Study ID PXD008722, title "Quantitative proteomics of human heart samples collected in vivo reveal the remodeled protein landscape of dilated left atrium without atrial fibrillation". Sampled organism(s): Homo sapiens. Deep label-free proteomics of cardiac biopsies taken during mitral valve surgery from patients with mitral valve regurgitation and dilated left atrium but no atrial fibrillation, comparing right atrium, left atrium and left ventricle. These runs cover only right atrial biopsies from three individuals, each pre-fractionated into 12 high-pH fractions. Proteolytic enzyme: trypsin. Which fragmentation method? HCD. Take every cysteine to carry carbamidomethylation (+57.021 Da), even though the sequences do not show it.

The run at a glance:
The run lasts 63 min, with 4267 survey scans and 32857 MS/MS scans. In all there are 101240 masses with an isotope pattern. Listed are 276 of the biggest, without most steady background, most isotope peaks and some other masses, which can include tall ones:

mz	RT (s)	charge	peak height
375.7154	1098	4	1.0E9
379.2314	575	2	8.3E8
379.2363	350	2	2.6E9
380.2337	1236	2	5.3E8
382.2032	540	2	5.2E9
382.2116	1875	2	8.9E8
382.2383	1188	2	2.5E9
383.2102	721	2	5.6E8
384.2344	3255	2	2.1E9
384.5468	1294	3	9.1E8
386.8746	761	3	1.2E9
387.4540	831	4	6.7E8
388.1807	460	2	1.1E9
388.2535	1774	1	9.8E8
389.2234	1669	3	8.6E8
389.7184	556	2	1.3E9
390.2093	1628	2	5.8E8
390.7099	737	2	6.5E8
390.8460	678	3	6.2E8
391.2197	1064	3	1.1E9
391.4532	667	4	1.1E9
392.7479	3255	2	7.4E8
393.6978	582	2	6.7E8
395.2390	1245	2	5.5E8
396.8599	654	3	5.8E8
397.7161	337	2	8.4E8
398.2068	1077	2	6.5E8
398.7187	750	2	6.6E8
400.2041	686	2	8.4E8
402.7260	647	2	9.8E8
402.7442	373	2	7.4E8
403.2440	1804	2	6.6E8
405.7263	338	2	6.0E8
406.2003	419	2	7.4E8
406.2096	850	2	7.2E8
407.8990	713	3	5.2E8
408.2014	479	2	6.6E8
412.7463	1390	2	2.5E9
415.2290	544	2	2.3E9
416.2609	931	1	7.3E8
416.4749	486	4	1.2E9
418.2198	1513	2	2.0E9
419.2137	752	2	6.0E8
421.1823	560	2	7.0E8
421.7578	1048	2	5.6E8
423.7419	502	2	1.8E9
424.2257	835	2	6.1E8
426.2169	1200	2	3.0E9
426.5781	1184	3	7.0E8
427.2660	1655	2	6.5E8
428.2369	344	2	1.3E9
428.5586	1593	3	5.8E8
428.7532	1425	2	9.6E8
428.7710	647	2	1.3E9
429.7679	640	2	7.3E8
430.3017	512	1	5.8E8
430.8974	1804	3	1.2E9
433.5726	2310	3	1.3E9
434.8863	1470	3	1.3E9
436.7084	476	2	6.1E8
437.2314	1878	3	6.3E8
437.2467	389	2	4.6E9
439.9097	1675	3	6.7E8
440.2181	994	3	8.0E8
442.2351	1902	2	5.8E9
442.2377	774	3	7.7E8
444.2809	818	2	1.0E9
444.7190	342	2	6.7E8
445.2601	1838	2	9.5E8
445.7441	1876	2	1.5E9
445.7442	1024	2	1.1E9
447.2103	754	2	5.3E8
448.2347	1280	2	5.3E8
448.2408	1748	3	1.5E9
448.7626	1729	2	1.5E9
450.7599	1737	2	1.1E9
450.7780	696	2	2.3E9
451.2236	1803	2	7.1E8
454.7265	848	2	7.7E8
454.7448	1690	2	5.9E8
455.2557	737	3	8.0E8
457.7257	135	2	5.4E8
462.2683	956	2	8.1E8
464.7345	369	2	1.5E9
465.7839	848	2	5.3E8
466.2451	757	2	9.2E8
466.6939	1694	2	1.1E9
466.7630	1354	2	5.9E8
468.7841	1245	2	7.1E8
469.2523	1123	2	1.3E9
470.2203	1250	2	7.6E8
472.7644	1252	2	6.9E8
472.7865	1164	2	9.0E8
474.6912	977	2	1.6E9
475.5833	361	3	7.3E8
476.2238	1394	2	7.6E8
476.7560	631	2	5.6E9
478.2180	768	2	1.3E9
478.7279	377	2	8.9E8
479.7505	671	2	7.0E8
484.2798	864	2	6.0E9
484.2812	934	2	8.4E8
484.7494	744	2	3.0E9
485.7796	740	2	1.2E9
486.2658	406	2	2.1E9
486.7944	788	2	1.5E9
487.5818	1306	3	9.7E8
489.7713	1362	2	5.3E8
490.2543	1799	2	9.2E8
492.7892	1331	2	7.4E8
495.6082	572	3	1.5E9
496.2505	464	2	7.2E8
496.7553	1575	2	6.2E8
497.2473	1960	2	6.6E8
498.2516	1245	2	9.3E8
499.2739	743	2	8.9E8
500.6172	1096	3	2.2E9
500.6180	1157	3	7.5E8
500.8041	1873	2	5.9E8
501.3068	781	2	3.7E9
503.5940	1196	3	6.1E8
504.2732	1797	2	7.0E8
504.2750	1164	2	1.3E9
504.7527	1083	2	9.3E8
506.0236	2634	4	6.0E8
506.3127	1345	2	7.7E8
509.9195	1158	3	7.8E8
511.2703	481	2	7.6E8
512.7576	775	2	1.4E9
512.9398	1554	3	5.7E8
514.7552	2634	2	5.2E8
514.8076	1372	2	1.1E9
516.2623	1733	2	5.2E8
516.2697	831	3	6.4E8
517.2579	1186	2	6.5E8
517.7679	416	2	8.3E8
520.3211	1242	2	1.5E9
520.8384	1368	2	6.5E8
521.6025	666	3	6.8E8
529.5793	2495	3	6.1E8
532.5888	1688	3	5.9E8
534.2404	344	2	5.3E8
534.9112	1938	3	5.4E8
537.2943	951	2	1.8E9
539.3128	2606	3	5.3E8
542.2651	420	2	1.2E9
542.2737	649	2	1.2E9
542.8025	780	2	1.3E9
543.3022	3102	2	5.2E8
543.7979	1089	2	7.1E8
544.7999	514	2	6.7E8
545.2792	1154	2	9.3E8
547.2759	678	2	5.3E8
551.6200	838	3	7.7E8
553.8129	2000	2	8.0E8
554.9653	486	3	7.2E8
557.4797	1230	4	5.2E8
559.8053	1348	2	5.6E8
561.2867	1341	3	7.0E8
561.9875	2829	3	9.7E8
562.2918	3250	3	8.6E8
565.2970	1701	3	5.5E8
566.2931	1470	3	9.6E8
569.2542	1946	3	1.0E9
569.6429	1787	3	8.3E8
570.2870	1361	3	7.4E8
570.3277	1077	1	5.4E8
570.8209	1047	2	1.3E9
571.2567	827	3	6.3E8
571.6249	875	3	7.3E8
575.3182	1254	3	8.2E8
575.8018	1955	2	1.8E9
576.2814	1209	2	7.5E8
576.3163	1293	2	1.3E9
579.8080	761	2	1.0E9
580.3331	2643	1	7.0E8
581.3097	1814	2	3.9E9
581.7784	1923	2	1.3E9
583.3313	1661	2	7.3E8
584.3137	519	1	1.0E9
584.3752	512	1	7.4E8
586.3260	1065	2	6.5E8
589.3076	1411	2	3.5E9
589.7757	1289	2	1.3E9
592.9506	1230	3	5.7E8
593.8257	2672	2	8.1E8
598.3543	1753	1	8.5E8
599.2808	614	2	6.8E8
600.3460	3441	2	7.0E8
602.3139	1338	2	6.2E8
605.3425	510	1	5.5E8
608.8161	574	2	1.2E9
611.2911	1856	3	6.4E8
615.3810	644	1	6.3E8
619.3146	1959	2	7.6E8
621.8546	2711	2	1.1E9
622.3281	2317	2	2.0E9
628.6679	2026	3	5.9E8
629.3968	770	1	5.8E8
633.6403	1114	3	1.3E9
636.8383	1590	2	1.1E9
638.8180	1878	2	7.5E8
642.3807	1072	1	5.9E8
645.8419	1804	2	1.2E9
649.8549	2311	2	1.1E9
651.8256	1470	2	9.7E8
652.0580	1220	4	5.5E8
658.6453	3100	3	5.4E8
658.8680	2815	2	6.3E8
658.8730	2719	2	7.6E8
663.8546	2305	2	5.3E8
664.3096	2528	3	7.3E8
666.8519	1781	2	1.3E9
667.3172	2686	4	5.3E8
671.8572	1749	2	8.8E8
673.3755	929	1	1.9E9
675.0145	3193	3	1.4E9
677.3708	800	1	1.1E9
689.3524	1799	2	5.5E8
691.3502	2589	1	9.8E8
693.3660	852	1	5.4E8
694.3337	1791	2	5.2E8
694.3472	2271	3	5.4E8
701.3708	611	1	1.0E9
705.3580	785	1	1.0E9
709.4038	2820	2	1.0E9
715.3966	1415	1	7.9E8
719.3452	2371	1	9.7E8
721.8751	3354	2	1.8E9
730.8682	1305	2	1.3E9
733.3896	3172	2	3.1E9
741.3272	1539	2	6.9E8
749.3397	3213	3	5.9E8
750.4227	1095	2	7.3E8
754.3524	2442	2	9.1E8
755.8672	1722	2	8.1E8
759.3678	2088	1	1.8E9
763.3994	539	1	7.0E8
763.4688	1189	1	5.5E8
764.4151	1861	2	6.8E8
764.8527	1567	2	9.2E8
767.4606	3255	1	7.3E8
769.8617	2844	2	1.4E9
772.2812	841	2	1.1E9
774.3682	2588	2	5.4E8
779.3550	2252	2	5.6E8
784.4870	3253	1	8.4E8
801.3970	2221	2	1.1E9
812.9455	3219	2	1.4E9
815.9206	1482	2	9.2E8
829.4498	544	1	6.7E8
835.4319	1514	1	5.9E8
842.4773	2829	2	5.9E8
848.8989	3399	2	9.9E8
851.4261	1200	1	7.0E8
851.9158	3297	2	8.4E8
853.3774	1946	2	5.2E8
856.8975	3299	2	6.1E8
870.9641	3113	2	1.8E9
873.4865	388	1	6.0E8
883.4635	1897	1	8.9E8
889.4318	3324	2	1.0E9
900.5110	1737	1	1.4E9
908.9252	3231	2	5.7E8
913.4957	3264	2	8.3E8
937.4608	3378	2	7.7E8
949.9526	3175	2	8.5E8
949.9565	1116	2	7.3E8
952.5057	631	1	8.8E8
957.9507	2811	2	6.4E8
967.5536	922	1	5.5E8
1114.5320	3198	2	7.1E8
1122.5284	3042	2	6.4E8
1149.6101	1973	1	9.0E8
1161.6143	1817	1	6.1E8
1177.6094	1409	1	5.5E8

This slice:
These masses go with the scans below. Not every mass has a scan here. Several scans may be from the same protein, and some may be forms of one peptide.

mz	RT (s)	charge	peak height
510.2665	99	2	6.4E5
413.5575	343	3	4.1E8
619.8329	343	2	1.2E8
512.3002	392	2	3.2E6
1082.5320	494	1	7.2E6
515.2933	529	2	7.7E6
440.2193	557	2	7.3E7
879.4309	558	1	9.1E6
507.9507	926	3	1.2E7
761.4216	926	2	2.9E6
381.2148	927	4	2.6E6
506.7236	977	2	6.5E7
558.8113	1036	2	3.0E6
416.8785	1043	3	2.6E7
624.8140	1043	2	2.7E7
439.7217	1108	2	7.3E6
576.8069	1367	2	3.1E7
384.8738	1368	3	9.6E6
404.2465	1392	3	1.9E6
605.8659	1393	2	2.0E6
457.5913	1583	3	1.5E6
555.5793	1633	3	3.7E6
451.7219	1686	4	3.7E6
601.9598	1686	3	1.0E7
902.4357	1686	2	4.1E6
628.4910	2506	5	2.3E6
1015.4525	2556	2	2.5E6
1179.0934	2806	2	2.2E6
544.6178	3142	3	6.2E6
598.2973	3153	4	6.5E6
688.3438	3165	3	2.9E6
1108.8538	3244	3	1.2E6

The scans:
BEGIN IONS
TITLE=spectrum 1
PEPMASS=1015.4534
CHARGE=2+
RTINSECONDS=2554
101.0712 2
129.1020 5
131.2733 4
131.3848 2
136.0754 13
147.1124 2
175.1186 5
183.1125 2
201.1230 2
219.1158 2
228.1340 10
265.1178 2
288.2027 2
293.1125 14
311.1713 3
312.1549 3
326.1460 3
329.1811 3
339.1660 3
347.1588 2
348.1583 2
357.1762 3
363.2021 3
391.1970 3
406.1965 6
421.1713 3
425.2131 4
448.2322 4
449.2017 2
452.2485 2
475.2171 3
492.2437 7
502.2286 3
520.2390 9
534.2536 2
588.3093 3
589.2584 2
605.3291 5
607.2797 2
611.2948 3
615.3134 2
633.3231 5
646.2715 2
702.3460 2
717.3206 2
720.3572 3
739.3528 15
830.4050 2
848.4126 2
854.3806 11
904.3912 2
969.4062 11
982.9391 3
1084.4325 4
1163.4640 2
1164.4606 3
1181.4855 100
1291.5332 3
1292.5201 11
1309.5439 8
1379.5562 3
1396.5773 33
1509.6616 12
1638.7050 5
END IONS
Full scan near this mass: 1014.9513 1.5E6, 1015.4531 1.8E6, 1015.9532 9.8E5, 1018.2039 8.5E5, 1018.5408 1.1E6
Fragment annotation:
ion	m/z
y1 +R	175.1186
y2 +L	288.2027
y3 +C	448.2322
y4 +Y	611.2948
y5 +Q	739.3528
y6 +D	854.3806
y7 +D	969.4062
y8 +D	1084.4325
y9 +P	1181.4855
y10 +Q	1309.5439
y11 +S	1396.5773
y12 +L	1509.6616
y13 +E	1638.7050
b3 +AGV	228.1340
b4 +Y	391.1970
b5 +E	520.2390
b6 +L	633.3231
b7 +S	720.3572
b8 +Q	848.4126
y9-NH3	1164.4606
y10-H2O	1291.5332
y10-NH3	1292.5201
y10-H2O++	646.2715
y11-NH3	1379.5562
b5-H2O	502.2286
b6-H2O	615.3134
b7-H2O	702.3460
b8-H2O	830.4050
a2	101.0712
a4	363.2021
a5	492.2437
a6	605.3291
int. LS-H2O	183.1125
int. LS	201.1230
int. YE-CO	265.1178
int. YE	293.1125
int. LSQ-H2O	311.1713
int. LSQ	329.1811
int. YEL	406.1965
int. GVYE	449.2017
imm. Y	136.0754
Shortlist:
- AGVYELSQPDDDQYCLR with an M+1 precursor - 99%

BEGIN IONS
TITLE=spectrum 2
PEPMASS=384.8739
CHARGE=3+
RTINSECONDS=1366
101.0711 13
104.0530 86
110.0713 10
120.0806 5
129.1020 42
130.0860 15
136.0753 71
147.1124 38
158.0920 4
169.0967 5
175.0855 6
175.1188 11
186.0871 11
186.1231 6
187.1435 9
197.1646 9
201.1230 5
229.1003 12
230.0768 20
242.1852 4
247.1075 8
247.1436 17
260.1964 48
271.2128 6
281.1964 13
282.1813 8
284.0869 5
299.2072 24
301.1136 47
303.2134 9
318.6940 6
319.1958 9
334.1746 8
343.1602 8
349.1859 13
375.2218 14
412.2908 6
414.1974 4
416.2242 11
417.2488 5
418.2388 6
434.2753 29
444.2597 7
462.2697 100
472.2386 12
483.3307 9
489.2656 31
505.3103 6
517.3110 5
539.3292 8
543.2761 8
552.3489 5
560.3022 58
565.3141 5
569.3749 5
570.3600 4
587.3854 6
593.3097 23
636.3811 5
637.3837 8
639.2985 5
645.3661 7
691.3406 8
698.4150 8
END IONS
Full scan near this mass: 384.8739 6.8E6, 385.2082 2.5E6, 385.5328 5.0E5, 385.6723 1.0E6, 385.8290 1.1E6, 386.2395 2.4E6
Fragment annotation:
ion	m/z
y1 +K	147.1124
y2 +L	260.1964
y3 +D	375.2218
y4 +N	489.2656
y5 +A	560.3022
y6 +M	691.3406
b2 +KG	186.1231
b3 +L	299.2072
b4 +Y	462.2697
b5 +M	593.3097
y1-H2O	129.1020
y1-NH3	130.0860
y2-H2O	242.1852
y4-NH3	472.2386
y5-NH3	543.2761
b2-NH3	169.0967
b3-H2O	281.1964
b3-NH3	282.1813
b4-H2O	444.2597
a3	271.2128
a4	434.2753
a5	565.3141
int. AN-CO	158.0920
int. AN	186.0871
int. ND	230.0768
int. AND	301.1136
int. GLY	334.1746
int. NDL	343.1602
int. ANDL	414.1974
imm. M	104.0530
imm. Y	136.0753
Shortlist:
- KGLYMANDLK - 99%

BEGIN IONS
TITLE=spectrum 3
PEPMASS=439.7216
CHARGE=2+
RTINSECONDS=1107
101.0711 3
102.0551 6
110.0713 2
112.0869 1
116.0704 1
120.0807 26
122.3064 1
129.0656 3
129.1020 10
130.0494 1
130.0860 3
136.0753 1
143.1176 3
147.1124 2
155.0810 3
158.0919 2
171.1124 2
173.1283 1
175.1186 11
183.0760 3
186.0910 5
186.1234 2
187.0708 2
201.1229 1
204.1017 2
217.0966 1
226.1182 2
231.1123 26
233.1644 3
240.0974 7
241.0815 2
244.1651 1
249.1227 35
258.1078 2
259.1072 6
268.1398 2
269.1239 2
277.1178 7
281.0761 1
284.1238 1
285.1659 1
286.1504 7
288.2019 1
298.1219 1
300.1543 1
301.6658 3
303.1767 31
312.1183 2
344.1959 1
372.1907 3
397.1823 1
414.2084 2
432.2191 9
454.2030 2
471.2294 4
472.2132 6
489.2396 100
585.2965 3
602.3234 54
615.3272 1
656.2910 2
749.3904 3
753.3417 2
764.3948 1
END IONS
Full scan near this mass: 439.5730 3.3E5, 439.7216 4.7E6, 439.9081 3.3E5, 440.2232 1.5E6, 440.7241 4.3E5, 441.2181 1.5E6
Fragment annotation:
ion	m/z
y1 +R	175.1186
y2 +Q	303.1767
y3 +E	432.2191
y4 +G	489.2396
y5 +L	602.3234
y5++	301.6658
y6 +F	749.3904
b2 +EF	277.1178
y1-NH3	158.0919
y2-H2O	285.1659
y2-NH3	286.1504
y3-H2O	414.2084
y4-H2O	471.2294
y4-NH3	472.2132
y5-NH3	585.2965
b2-H2O	259.1072
b3-H2O	372.1907
a1	102.0551
a2	249.1227
int. LG-CO	143.1176
int. LG	171.1124
int. GE	187.0708
int. EQ-H2O	240.0974
int. EQ	258.1078
int. LGE	300.1543
imm. Q	101.0711
imm. R-NH3	112.0869
imm. F	120.0807
Shortlist:
- EFLGEQR - 99%

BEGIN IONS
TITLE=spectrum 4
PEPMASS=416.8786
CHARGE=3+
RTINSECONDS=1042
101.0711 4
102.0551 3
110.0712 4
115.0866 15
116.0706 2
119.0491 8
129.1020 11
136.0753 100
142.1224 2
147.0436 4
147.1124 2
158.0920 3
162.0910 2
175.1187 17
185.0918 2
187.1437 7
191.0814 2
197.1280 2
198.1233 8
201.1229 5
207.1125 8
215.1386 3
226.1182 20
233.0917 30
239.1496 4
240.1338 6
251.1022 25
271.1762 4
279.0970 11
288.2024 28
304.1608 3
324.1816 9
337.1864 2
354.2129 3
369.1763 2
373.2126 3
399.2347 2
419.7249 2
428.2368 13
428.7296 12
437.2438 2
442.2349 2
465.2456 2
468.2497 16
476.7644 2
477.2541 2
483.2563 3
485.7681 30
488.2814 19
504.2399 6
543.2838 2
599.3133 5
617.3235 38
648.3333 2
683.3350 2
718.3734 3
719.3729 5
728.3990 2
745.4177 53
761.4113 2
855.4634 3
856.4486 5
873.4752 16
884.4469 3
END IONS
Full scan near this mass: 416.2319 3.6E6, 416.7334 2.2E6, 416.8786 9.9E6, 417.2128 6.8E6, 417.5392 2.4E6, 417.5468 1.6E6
Fragment annotation:
ion	m/z
y1 +R	175.1187
y2 +L	288.2024
y4 +AE	488.2814
y5 +E	617.3235
y6 +K	745.4177
y6++	373.2126
y7 +Q	873.4752
y7++	437.2438
y8++ +P	485.7681
y8+++	324.1816
y9++ +D	543.2838
b2 +YD	279.0970
y1-NH3	158.0920
y2-NH3	271.1762
y3-H2O	399.2347
y5-H2O	599.3133
y6-NH3	728.3990
y7-H2O	855.4634
y7-NH3	856.4486
y7-H2O++	428.2368
y7-NH3++	428.7296
y8-H2O++	476.7644
y8-NH3++	477.2541
a2	251.1022
int. PQ-CO	198.1233
int. PQ	226.1182
int. PQK	354.2129
int. PQKE	483.2563
int. PQKEAE	683.3350
imm. Q	101.0711
imm. E	102.0551
imm. Y	136.0753
Shortlist:
- YDPQKEAELR - 99%

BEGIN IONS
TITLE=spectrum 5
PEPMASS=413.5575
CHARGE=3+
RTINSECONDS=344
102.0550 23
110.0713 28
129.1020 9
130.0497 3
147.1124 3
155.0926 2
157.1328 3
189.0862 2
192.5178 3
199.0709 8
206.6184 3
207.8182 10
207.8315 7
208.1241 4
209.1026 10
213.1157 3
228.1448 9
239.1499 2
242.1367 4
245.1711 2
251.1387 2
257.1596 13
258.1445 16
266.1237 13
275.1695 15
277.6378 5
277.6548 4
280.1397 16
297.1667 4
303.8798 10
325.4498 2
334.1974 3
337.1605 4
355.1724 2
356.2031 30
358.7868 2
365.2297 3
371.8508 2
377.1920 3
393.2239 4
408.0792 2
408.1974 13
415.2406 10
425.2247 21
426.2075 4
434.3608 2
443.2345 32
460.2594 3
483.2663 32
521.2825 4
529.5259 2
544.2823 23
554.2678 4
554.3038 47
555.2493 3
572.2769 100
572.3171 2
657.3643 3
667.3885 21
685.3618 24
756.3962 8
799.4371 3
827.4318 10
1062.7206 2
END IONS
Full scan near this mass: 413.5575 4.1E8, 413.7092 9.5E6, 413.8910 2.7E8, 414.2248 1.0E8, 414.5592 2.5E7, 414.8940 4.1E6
Fragment annotation:
ion	m/z
y1 +K	147.1124
y2 +Q	275.1695
y3++ +H	206.6184
y4 +A	483.2663
y4++	242.1367
y5 +A	554.3038
y5++	277.6548
y6 +L	667.3885
y6++	334.1974
b2 +RA	228.1448
b3 +Q	356.2031
b4 +S	443.2345
b5 +E	572.2769
b6 +L	685.3618
b7 +A	756.3962
b8 +A	827.4318
y1-H2O	129.1020
y2-H2O	257.1596
y2-NH3	258.1445
b4-H2O	425.2247
b4-NH3	426.2075
b4-H2O++	213.1157
b5-H2O	554.2678
b5-NH3	555.2493
b5-H2O++	277.6378
a4	415.2406
a5	544.2823
a6	657.3643
a8	799.4371
int. AH	209.1026
int. HQ	266.1237
int. AAH	280.1397
int. AHQ	337.1605
int. LAAH	393.2239
int. AAHQ	408.1974
imm. E	102.0550
imm. H	110.0713
Shortlist:
- RAQSELAAHQK - 99%

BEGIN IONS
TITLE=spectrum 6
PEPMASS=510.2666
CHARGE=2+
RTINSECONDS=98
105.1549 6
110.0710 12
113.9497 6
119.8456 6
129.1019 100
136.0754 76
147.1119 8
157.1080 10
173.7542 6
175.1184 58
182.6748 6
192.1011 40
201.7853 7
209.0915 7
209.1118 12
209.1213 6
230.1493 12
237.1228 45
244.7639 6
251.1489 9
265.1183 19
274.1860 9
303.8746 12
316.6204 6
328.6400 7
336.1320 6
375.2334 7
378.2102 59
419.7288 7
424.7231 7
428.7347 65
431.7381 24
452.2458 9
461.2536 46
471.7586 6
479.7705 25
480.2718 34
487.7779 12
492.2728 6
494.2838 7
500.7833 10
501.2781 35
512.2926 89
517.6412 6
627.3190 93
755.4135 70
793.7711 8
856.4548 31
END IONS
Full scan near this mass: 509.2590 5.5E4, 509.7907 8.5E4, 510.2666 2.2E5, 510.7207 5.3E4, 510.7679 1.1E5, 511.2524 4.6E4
Fragment annotation:
ion	m/z
y1 +R	175.1184
y2 +V	274.1860
y3 +T	375.2334
y4 +H	512.2926
y5 +D	627.3190
y6 +K	755.4135
y6++	378.2102
y7 +T	856.4548
y7++	428.7347
b2 +YT	265.1183
y1-H2O	157.1080
y4-H2O	494.2838
y7-H2O++	419.7288
a2	237.1228
int. TK	230.1493
imm. H	110.0710
imm. Y	136.0754
Shortlist:
- YTKDHTVR - 99%

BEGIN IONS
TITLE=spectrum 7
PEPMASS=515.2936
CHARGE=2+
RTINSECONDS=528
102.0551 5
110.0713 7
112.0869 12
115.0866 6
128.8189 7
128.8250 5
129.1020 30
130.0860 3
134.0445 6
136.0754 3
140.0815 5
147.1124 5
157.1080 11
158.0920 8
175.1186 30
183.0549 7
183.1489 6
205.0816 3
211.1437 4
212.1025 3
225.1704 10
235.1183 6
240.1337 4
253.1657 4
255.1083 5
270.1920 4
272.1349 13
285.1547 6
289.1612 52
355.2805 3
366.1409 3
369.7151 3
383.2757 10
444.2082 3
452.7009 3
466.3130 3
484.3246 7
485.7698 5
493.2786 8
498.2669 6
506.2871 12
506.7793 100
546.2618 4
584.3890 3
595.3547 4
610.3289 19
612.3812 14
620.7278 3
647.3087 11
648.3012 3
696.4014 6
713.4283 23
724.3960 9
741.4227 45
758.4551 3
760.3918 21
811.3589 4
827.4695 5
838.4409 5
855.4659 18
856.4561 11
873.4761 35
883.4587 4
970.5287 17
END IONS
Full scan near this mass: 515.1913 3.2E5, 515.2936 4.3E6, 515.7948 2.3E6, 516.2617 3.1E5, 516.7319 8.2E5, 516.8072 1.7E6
Fragment annotation:
ion	m/z
y1 +R	175.1186
y2 +N	289.1612
y4 +QE	546.2618
y5 +T	647.3087
y6 +L	760.3918
y7 +L	873.4761
b2 +RL	270.1920
b3 +L	383.2757
b4 +T	484.3246
b5 +Q	612.3812
b6 +E	741.4227
b7 +N	855.4659
y1-H2O	157.1080
y1-NH3	158.0920
y2-NH3	272.1349
y7-NH3	856.4561
b2-NH3	253.1657
b4-H2O	466.3130
b5-NH3	595.3547
b6-NH3	724.3960
b7-NH3	838.4409
a3	355.2805
a5	584.3890
a6	713.4283
a7	827.4695
parent-H2O++	506.2871
parent-NH3++	506.7793
imm. E	102.0551
imm. R-NH3	112.0869
Shortlist:
- RLLTQENR - 99%

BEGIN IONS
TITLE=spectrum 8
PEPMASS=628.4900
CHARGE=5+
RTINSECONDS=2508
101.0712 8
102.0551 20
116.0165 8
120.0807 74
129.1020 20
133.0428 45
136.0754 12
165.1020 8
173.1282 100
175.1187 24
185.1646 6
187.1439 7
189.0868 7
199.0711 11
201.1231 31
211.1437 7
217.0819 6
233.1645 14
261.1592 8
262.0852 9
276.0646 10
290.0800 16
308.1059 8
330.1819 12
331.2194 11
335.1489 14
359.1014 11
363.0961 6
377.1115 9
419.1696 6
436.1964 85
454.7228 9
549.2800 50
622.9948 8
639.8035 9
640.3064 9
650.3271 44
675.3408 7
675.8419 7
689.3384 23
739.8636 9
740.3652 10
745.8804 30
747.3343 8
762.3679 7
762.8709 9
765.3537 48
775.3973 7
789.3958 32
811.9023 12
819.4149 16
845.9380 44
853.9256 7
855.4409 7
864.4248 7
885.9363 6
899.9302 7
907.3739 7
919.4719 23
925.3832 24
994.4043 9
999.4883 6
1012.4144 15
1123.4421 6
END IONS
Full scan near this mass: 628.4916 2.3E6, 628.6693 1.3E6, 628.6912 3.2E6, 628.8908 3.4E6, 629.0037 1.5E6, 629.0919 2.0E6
Fragment annotation:
ion	m/z
y1 +R	175.1187
y2 +C	335.1489
y3 +T	436.1964
y4 +L	549.2800
y5 +T	650.3271
y6 +D	765.3537
y7 +C	925.3832
y8 +S	1012.4144
b2 +TV	201.1231
b12++	739.8636
b13++ +V	789.3958
b14++ +L	845.9380
b15++ +F	919.4719
b16++ +C	999.4883
y3-NH3	419.1696
y7-H2O	907.3739
y8-H2O	994.4043
y9-H2O	1123.4421
a2	173.1282
int. ES-CO	189.0868
int. ES-H2O	199.0711
int. PL	211.1437
int. ES	217.0819
int. LF-CO	233.1645
int. LF	261.1592
int. TC	262.0852
int. CD	276.0646
int. CE	290.0800
int. FC	308.1059
int. CES-H2O	359.1014
int. SCD	363.0961
int. CES	377.1115
imm. E	102.0551
imm. F	120.0807
imm. C(cam)	133.0428
imm. Y	136.0754
b12++ iso1	740.3652
Shortlist:
- TVYCNVHKHEPLVLFCESCDTLTCR - 99%

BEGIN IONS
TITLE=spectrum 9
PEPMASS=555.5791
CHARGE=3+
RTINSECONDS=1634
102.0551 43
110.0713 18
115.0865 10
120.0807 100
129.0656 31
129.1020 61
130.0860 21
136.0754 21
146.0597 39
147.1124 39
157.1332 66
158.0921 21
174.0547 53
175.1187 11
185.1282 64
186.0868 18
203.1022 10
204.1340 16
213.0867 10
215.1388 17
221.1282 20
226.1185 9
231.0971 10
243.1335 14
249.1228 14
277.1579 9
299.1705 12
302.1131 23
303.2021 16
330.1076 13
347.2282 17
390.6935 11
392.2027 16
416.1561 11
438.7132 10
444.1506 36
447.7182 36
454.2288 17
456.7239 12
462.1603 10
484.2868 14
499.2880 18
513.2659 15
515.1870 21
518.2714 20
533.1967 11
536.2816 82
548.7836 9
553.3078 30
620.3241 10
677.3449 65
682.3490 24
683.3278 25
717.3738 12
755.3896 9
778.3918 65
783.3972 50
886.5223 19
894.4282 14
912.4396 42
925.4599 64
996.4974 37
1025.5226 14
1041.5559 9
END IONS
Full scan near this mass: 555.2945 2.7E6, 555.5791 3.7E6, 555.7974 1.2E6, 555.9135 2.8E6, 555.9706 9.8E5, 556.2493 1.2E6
Fragment annotation: nothing assigned
Shortlist: unknown

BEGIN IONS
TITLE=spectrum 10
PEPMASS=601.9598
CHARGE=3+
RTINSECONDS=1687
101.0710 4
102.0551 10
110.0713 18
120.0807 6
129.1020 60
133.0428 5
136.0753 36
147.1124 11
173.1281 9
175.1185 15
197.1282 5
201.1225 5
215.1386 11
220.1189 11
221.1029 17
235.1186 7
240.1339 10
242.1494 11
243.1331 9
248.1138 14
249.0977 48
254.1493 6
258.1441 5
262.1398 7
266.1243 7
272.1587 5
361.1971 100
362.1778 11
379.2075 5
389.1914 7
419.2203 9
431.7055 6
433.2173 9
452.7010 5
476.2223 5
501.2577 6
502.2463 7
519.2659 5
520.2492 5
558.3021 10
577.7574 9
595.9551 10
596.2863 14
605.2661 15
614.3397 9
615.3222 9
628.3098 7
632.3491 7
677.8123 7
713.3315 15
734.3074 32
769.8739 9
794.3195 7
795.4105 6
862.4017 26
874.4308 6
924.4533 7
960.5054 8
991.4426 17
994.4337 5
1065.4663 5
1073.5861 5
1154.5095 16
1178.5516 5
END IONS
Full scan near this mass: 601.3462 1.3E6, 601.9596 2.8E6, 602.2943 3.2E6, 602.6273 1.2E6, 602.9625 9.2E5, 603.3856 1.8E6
Fragment annotation:
ion	m/z
y1 +R	175.1185
y2 +W	361.1971
y3 +D	476.2223
y4 +E	605.2661
y5 +E	734.3074
y6 +K	862.4017
y6++	431.7055
y7 +E	991.4426
y8 +Y	1154.5095
y8++	577.7574
y10++ +SI	677.8123
y11++ +A	713.3315
y12++ +L	769.8739
b2 +QH	266.1243
b3 +L	379.2075
b2-H2O	248.1138
b2-NH3	249.0977
b3-NH3	362.1778
b4-NH3	433.2173
b5-H2O	519.2659
b5-NH3	520.2492
b6-H2O	632.3491
b7-H2O	795.4105
b8-H2O	924.4533
a1	101.0710
parent-H2O+++	595.9551
parent-NH3+++	596.2863
int. SI-CO	173.1281
int. SI	201.1225
int. EK-H2O	240.1339
int. LAS-H2O	254.1493
int. EK	258.1441
int. LAS	272.1587
imm. E	102.0551
imm. H	110.0713
imm. Y	136.0753
Shortlist:
- QHLASIYEKEEDWR - 99%

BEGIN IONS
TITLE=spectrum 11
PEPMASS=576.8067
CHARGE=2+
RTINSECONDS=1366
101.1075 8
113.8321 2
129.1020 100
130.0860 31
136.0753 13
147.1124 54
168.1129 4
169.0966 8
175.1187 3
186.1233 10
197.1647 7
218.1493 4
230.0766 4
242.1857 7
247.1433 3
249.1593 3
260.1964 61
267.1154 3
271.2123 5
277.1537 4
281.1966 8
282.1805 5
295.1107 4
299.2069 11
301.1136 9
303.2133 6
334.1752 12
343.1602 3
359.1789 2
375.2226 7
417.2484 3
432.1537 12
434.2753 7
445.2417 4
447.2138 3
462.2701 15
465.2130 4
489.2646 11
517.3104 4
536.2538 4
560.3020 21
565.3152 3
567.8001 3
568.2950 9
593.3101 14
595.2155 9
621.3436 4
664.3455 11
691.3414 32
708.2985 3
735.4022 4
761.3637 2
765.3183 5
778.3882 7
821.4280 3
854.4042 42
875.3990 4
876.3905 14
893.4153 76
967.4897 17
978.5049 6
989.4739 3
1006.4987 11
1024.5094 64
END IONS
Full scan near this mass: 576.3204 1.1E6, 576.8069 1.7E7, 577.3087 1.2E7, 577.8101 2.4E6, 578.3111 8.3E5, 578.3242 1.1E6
The same neutral mass as scan 2, at another charge and at about the same time. The peaks in common include scan 2's b4, b5, y1, y2, y3, y4, y5 and y6.
Fragment annotation:
ion	m/z
y1 +K	147.1124
y2 +L	260.1964
y3 +D	375.2226
y4 +N	489.2646
y5 +A	560.3020
y6 +M	691.3414
y7 +Y	854.4042
y8 +L	967.4897
y9 +G	1024.5094
b2 +KG	186.1233
b3 +L	299.2069
b4 +Y	462.2701
b5 +M	593.3101
b6 +A	664.3455
b7 +N	778.3882
b8 +D	893.4153
b8++	447.2138
b9 +L	1006.4987
y1-H2O	129.1020
y1-NH3	130.0860
y2-H2O	242.1857
b2-H2O	168.1129
b2-NH3	169.0966
b3-H2O	281.1966
b3-NH3	282.1805
b4-NH3	445.2417
b7-NH3	761.3637
b8-H2O	875.3990
b8-NH3	876.3905
b9-NH3	989.4739
a1	101.1075
a3	271.2123
a4	434.2753
a5	565.3152
a9	978.5049
parent-H2O++	567.8001
parent-NH3++	568.2950
int. ND	230.0766
int. LY-CO	249.1593
int. YM-CO	267.1154
int. LY	277.1537
int. YM	295.1107
int. AND	301.1136
int. GLY	334.1752
int. NDL	343.1602
int. MAND	432.1537
int. GLYM	465.2130
imm. Y	136.0753
Shortlist:
- KGLYMANDLK - 99%

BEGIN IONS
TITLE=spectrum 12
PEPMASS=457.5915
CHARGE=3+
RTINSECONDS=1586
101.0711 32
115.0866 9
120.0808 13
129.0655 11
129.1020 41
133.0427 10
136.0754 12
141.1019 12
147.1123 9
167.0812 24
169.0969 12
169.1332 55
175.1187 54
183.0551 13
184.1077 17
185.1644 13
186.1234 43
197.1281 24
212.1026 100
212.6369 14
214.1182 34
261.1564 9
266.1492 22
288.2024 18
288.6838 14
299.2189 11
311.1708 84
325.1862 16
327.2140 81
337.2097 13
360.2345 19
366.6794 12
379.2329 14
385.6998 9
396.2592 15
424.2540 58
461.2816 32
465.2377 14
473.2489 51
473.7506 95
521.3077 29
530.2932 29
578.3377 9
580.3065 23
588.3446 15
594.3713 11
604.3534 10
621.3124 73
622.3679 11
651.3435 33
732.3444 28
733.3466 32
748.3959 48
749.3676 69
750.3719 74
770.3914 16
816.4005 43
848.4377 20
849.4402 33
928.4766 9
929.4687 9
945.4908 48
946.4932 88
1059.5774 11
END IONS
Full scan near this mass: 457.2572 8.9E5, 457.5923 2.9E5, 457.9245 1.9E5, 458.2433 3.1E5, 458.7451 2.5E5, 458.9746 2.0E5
Fragment annotation:
ion	m/z
y1 +R	175.1187
y2 +L	288.2024
y4 +YE	580.3065
y5 +A	651.3435
y6 +P	748.3959
y7 +T	849.4402
y8 +P	946.4932
y8++	473.7506
b3 +RAV	327.2140
b4++ +P	212.6369
b6 +PT	622.3679
y8-H2O	928.4766
y8-NH3	929.4687
y8-NH3++	465.2377
b6-H2O	604.3534
a3	299.2189
a6	594.3713
imm. Y	136.0754
Shortlist:
- RAVPPTPAYELR with an M+1 precursor - 99%

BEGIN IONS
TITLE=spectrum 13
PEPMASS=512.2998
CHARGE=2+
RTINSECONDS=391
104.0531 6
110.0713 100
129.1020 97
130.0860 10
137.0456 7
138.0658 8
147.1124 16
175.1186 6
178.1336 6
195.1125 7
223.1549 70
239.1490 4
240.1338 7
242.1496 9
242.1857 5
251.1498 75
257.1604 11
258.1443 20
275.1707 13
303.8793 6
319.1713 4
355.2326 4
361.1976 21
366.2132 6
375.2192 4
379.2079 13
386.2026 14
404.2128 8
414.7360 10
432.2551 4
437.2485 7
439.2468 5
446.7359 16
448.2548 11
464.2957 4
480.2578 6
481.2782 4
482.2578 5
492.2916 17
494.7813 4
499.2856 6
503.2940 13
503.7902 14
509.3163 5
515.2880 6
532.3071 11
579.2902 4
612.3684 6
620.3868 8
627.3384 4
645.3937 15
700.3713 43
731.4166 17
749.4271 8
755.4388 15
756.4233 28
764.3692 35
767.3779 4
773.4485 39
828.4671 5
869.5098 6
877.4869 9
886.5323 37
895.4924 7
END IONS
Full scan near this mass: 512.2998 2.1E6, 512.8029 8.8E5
Fragment annotation:
ion	m/z
y1 +K	147.1124
y2 +Q	275.1707
y3 +E	404.2128
y4 +K	532.3071
y5 +L	645.3937
y6 +Q	773.4485
y7 +L	886.5323
b2 +HL	251.1498
b3 +Q	379.2079
b4 +L	492.2916
b5 +K	620.3868
b6 +E	749.4271
b6++	375.2192
b7 +Q	877.4869
b7++	439.2468
y1-H2O	129.1020
y1-NH3	130.0860
y2-H2O	257.1604
y2-NH3	258.1443
y3-H2O	386.2026
y6-H2O	755.4388
y6-NH3	756.4233
y7-NH3	869.5098
b3-H2O	361.1976
b6-H2O	731.4166
b6-H2O++	366.2132
a2	223.1549
a4	464.2957
parent-H2O++	503.2940
parent-NH3++	503.7902
int. LQ	242.1496
int. LK	242.1857
int. LQL	355.2326
int. QLKE	499.2856
imm. H	110.0713
Shortlist:
- HLQLKEQK - 99%

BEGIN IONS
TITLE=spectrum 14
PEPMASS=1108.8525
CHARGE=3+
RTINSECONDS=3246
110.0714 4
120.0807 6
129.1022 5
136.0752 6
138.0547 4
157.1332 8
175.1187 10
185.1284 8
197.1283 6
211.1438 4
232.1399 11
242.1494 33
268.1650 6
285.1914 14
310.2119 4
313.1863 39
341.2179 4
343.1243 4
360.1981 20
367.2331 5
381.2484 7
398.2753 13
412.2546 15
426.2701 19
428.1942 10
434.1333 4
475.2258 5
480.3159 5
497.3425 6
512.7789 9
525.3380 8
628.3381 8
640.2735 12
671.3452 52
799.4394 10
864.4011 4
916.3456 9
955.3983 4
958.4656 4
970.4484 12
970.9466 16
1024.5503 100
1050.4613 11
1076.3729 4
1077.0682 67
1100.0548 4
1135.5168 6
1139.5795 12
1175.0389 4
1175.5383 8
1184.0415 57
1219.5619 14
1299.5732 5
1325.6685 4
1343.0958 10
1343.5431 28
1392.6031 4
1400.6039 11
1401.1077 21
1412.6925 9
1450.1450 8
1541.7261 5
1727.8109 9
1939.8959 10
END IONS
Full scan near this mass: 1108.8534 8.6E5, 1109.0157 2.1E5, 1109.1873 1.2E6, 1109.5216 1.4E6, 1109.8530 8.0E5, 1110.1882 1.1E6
Fragment annotation:
ion	m/z
y1 +R	175.1187
y3 +NA	360.1981
y4 +D	475.2258
y6 +PV	671.3452
y7 +K	799.4394
y9 +PQ	1024.5503
y9++	512.7789
y10 +D	1139.5795
y11 +W	1325.6685
y12 +S	1412.6925
y13 +E	1541.7261
y14 +W	1727.8109
y14++	864.4011
y16 +PD	1939.8959
y16++	970.4484
y17++ +C	1050.4613
y19++ +GL	1135.5168
y20++ +P	1184.0415
y21++ +A	1219.5619
y22++ +C	1299.5732
y23++ +S	1343.0958
y24++ +D	1400.6039
y25++ +V	1450.1450
b2 +AL	185.1284
b3 +G	242.1494
b4 +A	313.1863
b5 +L	426.2701
b6 +V	525.3380
b10	958.4656
y20-H2O++	1175.0389
y20-NH3++	1175.5383
a2	157.1332
a4	285.1914
a5	398.2753
a6	497.3425
int. PV	197.1283
int. PGL	268.1650
int. GALV	341.2179
int. PGLC	428.1942
int. DSCA	434.1333
int. PGLCPD	640.2735
y16++ iso1	970.9466
y24++ iso1	1401.1077
Shortlist:
- ALGALVDSCAPGLCPDWESWDPQKPVDNAR - 99%

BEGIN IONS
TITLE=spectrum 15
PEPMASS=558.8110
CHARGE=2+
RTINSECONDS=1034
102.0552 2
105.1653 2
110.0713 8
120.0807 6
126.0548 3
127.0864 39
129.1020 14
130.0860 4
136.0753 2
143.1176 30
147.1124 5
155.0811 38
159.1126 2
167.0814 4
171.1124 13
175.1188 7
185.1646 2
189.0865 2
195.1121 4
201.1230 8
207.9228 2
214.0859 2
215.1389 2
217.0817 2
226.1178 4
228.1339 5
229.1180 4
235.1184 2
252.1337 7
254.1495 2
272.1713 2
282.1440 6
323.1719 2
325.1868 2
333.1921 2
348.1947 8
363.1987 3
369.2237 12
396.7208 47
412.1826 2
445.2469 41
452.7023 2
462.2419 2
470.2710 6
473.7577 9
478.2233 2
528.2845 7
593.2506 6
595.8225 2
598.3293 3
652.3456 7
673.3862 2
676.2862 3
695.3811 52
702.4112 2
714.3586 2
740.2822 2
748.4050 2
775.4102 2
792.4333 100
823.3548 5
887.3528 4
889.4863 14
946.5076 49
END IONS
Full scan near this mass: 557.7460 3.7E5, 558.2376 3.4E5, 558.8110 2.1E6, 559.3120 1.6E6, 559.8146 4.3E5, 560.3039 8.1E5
Fragment annotation:
ion	m/z
y1 +R	175.1188
y2 +P	272.1713
y3 +P	369.2237
y4 +T	470.2710
y5 +Q	598.3293
y6 +P	695.3811
y6++	348.1947
y7 +P	792.4333
y7++	396.7208
y8 +P	889.4863
y8++	445.2469
y9 +G	946.5076
y9++	473.7577
b2 +AV	171.1124
b3 +G	228.1339
b4 +P	325.1868
y7-NH3	775.4102
a2	143.1176
int. GP-CO	127.0864
int. GP	155.0811
int. PP	195.1121
int. PQ	226.1178
int. GPP	252.1337
int. VGP	254.1495
int. PPQ	323.1719
Shortlist:
- AVGPPPQTPPR - 99%

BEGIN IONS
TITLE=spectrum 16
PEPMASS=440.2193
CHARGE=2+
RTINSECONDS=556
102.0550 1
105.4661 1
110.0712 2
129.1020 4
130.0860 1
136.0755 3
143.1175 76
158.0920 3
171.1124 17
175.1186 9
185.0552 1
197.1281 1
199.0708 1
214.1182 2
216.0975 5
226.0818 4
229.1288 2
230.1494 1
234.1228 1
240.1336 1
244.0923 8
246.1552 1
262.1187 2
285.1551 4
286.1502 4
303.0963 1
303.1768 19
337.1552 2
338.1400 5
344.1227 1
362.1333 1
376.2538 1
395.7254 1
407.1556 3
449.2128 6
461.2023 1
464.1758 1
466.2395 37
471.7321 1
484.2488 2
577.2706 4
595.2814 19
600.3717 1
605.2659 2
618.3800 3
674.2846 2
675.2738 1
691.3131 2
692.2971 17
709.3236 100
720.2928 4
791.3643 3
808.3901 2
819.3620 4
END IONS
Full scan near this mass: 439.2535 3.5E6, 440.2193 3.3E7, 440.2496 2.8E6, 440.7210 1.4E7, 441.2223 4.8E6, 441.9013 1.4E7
Fragment annotation:
ion	m/z
y1 +R	175.1186
y2 +A	246.1552
y3 +G	303.1768
y4 +Y	466.2395
y5 +E	595.2814
y6 +N	709.3236
y7 +V	808.3901
b2 +AV	171.1124
b3 +N	285.1551
y1-NH3	158.0920
y2-NH3	229.1288
y3-NH3	286.1502
y4-NH3	449.2128
y6-H2O	691.3131
y6-NH3	692.2971
y7-NH3	791.3643
a2	143.1175
int. VN	214.1182
int. NE-CO	216.0975
int. NE-H2O	226.0818
int. NE	244.0923
int. NEY	407.1556
int. NEYG	464.1758
imm. E	102.0550
imm. Y	136.0755
Shortlist:
- AVNEYGAR - 99%

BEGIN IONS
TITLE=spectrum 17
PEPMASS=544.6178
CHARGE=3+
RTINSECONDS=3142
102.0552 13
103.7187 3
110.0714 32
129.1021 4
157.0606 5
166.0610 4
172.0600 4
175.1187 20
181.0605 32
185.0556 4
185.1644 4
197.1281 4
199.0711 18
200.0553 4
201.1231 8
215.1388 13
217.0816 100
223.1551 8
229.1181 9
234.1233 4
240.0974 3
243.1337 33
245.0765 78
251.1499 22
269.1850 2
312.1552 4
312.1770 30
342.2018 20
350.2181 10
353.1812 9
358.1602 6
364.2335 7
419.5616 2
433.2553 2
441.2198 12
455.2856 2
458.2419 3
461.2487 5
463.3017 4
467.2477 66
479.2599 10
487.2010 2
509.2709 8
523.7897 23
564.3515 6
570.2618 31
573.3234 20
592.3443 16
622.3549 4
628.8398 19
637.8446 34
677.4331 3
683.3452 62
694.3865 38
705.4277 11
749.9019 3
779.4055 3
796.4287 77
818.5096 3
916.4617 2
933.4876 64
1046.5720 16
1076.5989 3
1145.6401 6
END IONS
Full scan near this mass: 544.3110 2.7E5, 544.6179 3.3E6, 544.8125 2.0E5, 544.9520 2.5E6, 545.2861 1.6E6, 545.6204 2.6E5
Fragment annotation:
ion	m/z
y1 +R	175.1187
y2 +H	312.1770
y3 +E	441.2198
y4 +E	570.2618
y5 +I	683.3452
y6 +L	796.4287
y7 +H	933.4876
y7++	467.2477
y8 +I	1046.5720
y8++	523.7897
y9 +V	1145.6401
y9++	573.3234
y10++ +E	637.8446
y11++ +L	694.3865
b2 +DE	245.0765
b3 +L	358.1602
b4 +E	487.2010
y6-NH3	779.4055
y7-NH3	916.4617
y7-H2O++	458.2419
y10-H2O++	628.8398
y12-H2O++	749.9019
a2	217.0816
int. EV-CO	201.1231
int. EL-CO	215.1388
int. IH-CO	223.1551
int. EV	229.1181
int. EL	243.1337
int. IH	251.1499
int. LEV	342.2018
int. VIH	350.2181
int. IHL	364.2335
int. LEVI	455.2856
int. VIHL	463.3017
int. EVIH	479.2599
imm. E	102.0552
imm. H	110.0714
Shortlist:
- DELEVIHLIEEHR - 99%

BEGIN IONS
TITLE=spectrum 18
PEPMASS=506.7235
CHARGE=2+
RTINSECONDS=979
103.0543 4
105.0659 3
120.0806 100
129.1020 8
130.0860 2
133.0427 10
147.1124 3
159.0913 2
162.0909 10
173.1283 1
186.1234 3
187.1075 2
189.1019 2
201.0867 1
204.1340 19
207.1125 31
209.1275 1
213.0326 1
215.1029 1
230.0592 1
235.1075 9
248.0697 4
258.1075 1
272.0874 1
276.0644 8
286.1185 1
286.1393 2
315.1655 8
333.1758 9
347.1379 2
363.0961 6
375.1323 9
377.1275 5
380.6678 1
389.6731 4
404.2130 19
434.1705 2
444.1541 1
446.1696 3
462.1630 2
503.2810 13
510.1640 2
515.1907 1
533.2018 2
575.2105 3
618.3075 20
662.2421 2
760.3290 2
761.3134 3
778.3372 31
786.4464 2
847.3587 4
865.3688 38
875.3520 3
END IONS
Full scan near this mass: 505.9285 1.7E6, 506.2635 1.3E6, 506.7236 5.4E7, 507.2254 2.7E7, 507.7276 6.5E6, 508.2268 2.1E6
Fragment annotation:
ion	m/z
y1 +K	147.1124
y2 +G	204.1340
y3 +E	333.1758
y4 +A	404.2130
y5 +V	503.2810
y6 +D	618.3075
y7 +C	778.3372
y7++	389.6731
y8 +S	865.3688
b2 +FS	235.1075
b4 +CD	510.1640
y1-H2O	129.1020
y1-NH3	130.0860
y2-H2O	186.1234
y2-NH3	187.1075
y3-H2O	315.1655
y7-H2O	760.3290
y7-NH3	761.3134
y7-H2O++	380.6678
y8-H2O	847.3587
b3-H2O	377.1275
a2	207.1125
int. AE	201.0867
int. DV	215.1029
int. SC-H2O	230.0592
int. SC	248.0697
int. AEG	258.1075
int. CD	276.0644
int. DVA	286.1393
int. SCD	363.0961
int. CDV	375.1323
int. CDVA	446.1696
int. SCDV	462.1630
imm. F	120.0806
imm. C(cam)	133.0427
Shortlist:
- FSCDVAEGK - 99%

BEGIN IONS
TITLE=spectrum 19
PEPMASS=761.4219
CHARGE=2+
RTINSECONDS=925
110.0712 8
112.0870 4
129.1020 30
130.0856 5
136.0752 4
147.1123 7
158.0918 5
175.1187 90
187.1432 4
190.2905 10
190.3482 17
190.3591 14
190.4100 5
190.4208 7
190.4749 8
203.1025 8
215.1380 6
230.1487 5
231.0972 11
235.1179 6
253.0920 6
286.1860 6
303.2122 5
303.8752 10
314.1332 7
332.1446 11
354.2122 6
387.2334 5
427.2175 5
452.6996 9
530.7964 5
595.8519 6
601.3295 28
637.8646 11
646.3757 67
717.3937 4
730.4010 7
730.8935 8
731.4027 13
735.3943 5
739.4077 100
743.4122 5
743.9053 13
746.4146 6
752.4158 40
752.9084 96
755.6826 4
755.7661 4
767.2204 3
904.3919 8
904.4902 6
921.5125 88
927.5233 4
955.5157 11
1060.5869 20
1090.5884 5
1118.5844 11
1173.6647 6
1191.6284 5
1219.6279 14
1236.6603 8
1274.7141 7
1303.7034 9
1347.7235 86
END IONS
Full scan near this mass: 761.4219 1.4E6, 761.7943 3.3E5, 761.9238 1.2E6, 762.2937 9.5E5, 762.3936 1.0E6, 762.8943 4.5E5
Fragment annotation:
ion	m/z
y1 +R	175.1187
y2 +K	303.2122
y8	921.5125
y10++ +IR	595.8519
y11++ +T	646.3757
b2 +TE	231.0972
b3 +T	332.1446
b5 +IR	601.3295
b9	955.5157
b10 +Y	1118.5844
b11 +T	1219.6279
b12 +K	1347.7235
y1-NH3	158.0918
y2-NH3	286.1860
y3-NH3	387.2334
y8-NH3	904.4902
y9-NH3	1060.5869
y9-NH3++	530.7964
y10-NH3	1173.6647
y11-NH3	1274.7141
y11-NH3++	637.8646
b3-H2O	314.1332
b4-H2O	427.2175
a2	203.1025
a9	927.5233
a10	1090.5884
a11	1191.6284
parent-H2O++	752.4158
parent-NH3++	752.9084
int. TI-CO	187.1432
int. TI	215.1380
int. TK	230.1487
imm. R-NH3	112.0870
imm. Y	136.0752
Shortlist:
- TETIRPASVYTKR - 99%

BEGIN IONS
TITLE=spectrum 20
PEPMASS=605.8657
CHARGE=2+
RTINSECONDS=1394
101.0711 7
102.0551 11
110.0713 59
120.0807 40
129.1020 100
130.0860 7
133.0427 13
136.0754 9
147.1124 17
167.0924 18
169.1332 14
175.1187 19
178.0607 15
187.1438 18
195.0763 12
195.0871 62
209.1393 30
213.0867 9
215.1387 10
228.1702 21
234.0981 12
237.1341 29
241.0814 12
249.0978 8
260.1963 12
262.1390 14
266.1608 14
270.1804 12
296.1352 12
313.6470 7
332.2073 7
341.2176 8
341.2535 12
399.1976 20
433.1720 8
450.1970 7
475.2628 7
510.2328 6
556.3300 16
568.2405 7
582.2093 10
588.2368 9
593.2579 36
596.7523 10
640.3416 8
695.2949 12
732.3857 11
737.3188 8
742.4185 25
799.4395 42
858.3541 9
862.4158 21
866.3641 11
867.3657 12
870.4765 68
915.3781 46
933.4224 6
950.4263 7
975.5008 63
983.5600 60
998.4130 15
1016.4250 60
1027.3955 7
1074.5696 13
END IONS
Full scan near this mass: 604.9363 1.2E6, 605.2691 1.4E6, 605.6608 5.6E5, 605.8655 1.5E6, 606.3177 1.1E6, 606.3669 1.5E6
Fragment annotation:
ion	m/z
y1 +R	175.1187
y5	475.2628
y8 +PGL	742.4185
y9 +G	799.4395
y10 +A	870.4765
y11 +I	983.5600
y12++ +K	556.3300
b2 +VK	228.1702
b3 +I	341.2535
Shortlist:
- VKIAGPGLGSGVR - 99%

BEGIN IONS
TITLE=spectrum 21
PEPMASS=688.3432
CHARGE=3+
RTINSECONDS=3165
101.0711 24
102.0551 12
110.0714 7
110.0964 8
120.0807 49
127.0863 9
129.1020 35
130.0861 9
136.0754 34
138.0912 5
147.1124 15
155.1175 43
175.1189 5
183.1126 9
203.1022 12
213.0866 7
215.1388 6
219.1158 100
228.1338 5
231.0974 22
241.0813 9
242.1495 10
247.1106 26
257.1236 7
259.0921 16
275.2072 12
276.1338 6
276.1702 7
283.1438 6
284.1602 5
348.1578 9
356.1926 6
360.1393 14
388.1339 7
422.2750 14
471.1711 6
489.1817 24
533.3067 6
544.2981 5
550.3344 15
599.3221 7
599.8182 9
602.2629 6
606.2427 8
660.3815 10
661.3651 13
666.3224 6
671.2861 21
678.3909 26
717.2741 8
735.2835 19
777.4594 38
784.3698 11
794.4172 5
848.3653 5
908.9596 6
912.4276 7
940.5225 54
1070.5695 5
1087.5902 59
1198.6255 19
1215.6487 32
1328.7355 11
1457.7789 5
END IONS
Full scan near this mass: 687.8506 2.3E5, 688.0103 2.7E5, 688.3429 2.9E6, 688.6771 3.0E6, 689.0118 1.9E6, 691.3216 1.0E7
Fragment annotation:
ion	m/z
y1 +K	147.1124
y2 +K	275.2072
y3 +F	422.2750
y4 +Q	550.3344
y5 +Q	678.3909
y6 +V	777.4594
y7 +Y	940.5225
y8 +F	1087.5902
y8++	544.2981
y9 +Q	1215.6487
y10 +I	1328.7355
y11 +E	1457.7789
y14++ +TEE	908.9596
b2 +M(ox)V	247.1106
b3 +T	348.1578
b5 +EE	606.2427
b6 +E	735.2835
b7 +I	848.3653
y1-H2O	129.1020
y1-NH3	130.0861
y4-NH3	533.3067
y5-NH3	661.3651
y8-NH3	1070.5695
y9-NH3	1198.6255
y9-NH3++	599.8182
b2-CH4SO	183.1126
b3-CH4SO	284.1602
b6-CH4SO	671.2861
b6-H2O	717.2741
b7-CH4SO	784.3698
b8-CH4SO	912.4276
a2	219.1158
int. TE-CO	203.1022
int. TE-H2O	213.0866
int. VQ	228.1338
int. TE	231.0974
int. EE-H2O	241.0813
int. IQ	242.1495
int. QQ	257.1236
int. EE	259.0921
int. QF	276.1338
int. FK	276.1702
int. VQQ	356.1926
int. TEE	360.1393
int. EEE	388.1339
int. TEEE	489.1817
imm. Q	101.0711
imm. E	102.0551
imm. F	120.0807
imm. Y	136.0754
Shortlist:
- M(ox)VTEEEIQFYVQQFKK - 99%

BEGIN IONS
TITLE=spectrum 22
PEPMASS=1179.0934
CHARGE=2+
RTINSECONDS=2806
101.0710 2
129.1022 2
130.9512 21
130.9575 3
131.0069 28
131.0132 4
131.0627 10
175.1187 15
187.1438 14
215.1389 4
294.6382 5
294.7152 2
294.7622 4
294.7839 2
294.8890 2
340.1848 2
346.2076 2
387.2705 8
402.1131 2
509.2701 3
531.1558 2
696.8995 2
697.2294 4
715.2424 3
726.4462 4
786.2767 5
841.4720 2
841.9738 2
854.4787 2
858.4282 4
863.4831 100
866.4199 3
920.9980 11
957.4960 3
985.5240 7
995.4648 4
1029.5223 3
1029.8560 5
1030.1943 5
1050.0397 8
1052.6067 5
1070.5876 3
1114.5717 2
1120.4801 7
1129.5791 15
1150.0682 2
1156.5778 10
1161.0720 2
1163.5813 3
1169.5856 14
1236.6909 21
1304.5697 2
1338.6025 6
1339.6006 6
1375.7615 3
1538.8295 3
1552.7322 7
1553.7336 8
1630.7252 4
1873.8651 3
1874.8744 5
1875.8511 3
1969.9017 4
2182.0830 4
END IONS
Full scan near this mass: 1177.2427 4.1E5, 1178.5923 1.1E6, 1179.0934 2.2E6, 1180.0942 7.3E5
Fragment annotation:
ion	m/z
y1 +R	175.1187
y3 +LV	387.2705
y6 +PLE	726.4462
y10	1052.6067
y12 +PS	1236.6909
y13++ +R	696.8995
y16++ +GIY	863.4831
y17++ +D	920.9980
y18++ +E	985.5240
y19++ +E	1050.0397
y21++ +AE	1150.0682
b10	1120.4801
b12 +PS	1304.5697
b16	1630.7252
b19 +PLE	1969.9017
y13-NH3	1375.7615
y14-NH3	1538.8295
y16-H2O++	854.4787
a2	101.0710
parent-H2O++	1169.5856
int. PLE	340.1848
Shortlist:
- GAEEEDGIYRPSPAGTPLELVR with an M+1 precursor - 99%

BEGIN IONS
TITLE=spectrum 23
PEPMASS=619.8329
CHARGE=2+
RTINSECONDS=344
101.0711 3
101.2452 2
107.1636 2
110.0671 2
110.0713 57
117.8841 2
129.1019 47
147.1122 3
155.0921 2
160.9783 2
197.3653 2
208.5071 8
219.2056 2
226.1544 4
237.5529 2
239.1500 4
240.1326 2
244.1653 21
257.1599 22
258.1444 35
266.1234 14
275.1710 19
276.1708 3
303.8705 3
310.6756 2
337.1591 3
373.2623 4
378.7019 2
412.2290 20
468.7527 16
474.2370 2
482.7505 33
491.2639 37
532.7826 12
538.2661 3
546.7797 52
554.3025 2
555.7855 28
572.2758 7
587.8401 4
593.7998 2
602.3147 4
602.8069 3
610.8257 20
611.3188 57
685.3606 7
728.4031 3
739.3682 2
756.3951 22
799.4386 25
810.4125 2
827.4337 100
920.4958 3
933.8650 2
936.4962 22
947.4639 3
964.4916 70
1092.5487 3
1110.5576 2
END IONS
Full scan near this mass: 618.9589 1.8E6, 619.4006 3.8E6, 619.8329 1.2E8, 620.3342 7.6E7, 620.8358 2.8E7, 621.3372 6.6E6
Same neutral mass as scan 5, in a different charge state and at about the same time. Shared peaks include that scan's b5, b6, b7, b8, y1, y2 and y5.
Fragment annotation:
ion	m/z
y1 +K	147.1122
y2 +Q	275.1710
y3 +H	412.2290
y5 +AA	554.3025
b5	572.2758
b6 +L	685.3606
b7 +A	756.3951
b7++	378.7019
b8 +A	827.4337
b9 +H	964.4916
b9++	482.7505
b10 +Q	1092.5487
b10++	546.7797
y1-H2O	129.1019
y2-H2O	257.1599
y2-NH3	258.1444
b7-NH3	739.3682
b8-NH3	810.4125
b9-NH3	947.4639
b9-NH3++	474.2370
b10-NH3++	538.2661
a7	728.4031
a8	799.4386
a9	936.4962
parent-H2O++	610.8257
parent-NH3++	611.3188
int. HQ	266.1234
int. AHQ	337.1591
imm. Q	101.0711
imm. H	110.0713
Shortlist:
- RAQSELAAHQK - 99%

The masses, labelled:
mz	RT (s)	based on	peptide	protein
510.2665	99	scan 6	YTKDHTVR	TRIM28
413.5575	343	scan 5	RAQSELAAHQK	PSMA1
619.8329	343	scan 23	RAQSELAAHQK	PSMA1
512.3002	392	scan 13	HLQLKEQK	STAT1
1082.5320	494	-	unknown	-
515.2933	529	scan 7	RLLTQENR	AGL
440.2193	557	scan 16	AVNEYGAR	SPEG
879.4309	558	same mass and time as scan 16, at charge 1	AVNEYGAR	SPEG
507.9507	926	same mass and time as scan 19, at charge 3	TETIRPASVYTKR	CPT2
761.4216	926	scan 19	TETIRPASVYTKR	CPT2
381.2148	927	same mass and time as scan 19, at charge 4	TETIRPASVYTKR	CPT2
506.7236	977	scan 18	FSCDVAEGK	AGL
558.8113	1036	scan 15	AVGPPPQTPPR	SPEG
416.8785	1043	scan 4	YDPQKEAELR	CNN2
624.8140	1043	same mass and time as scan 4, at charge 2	YDPQKEAELR	CNN2
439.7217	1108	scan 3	EFLGEQR	SPEG
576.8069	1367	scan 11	KGLYMANDLK	GSTK1
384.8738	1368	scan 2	KGLYMANDLK	GSTK1
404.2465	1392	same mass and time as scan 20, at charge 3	VKIAGPGLGSGVR	FLNB
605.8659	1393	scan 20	VKIAGPGLGSGVR	FLNB
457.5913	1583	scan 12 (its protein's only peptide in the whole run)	RAVPPTPAYELR with an M+1 precursor	MLYCD (rests on one peptide)
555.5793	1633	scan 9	unknown	-
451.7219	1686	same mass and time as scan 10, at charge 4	QHLASIYEKEEDWR	COPS4
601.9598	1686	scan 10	QHLASIYEKEEDWR	COPS4
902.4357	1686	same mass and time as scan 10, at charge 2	QHLASIYEKEEDWR	COPS4
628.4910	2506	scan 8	TVYCNVHKHEPLVLFCESCDTLTCR	TRIM28
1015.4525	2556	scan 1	AGVYELSQPDDDQYCLR with an M+1 precursor	SPEG
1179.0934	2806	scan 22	GAEEEDGIYRPSPAGTPLELVR with an M+1 precursor	SPEG
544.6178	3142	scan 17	DELEVIHLIEEHR	RO60
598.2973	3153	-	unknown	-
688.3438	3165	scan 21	M(ox)VTEEEIQFYVQQFKK	EPHX2
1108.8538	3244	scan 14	ALGALVDSCAPGLCPDWESWDPQKPVDNAR	FLNB

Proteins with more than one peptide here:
- Scans 1, 3, 15, 16 and 22: 5 peptides of Striated muscle preferentially expressed protein kinase (SPEG, Q15772). These scans cover residues 944-951, 1434-1450, 2365-2386, 2837-2847 and 3240-3246 of its 3267 residues.
- Scans 6 and 8: 2 peptides of Transcription intermediary factor 1-beta (TRIM28, Q13263). These scans cover residues 186-193 and 206-230 of its 835 residues.
- Scans 7 and 18: 2 peptides of Glycogen debranching enzyme (AGL, P35573). These scans cover residues 257-265 and 315-322 of its 1532 residues.
- Scans 14 and 20: 2 peptides of Filamin-B (FLNB, O75369). These scans cover residues 170-199 and 1424-1436 of its 2602 residues.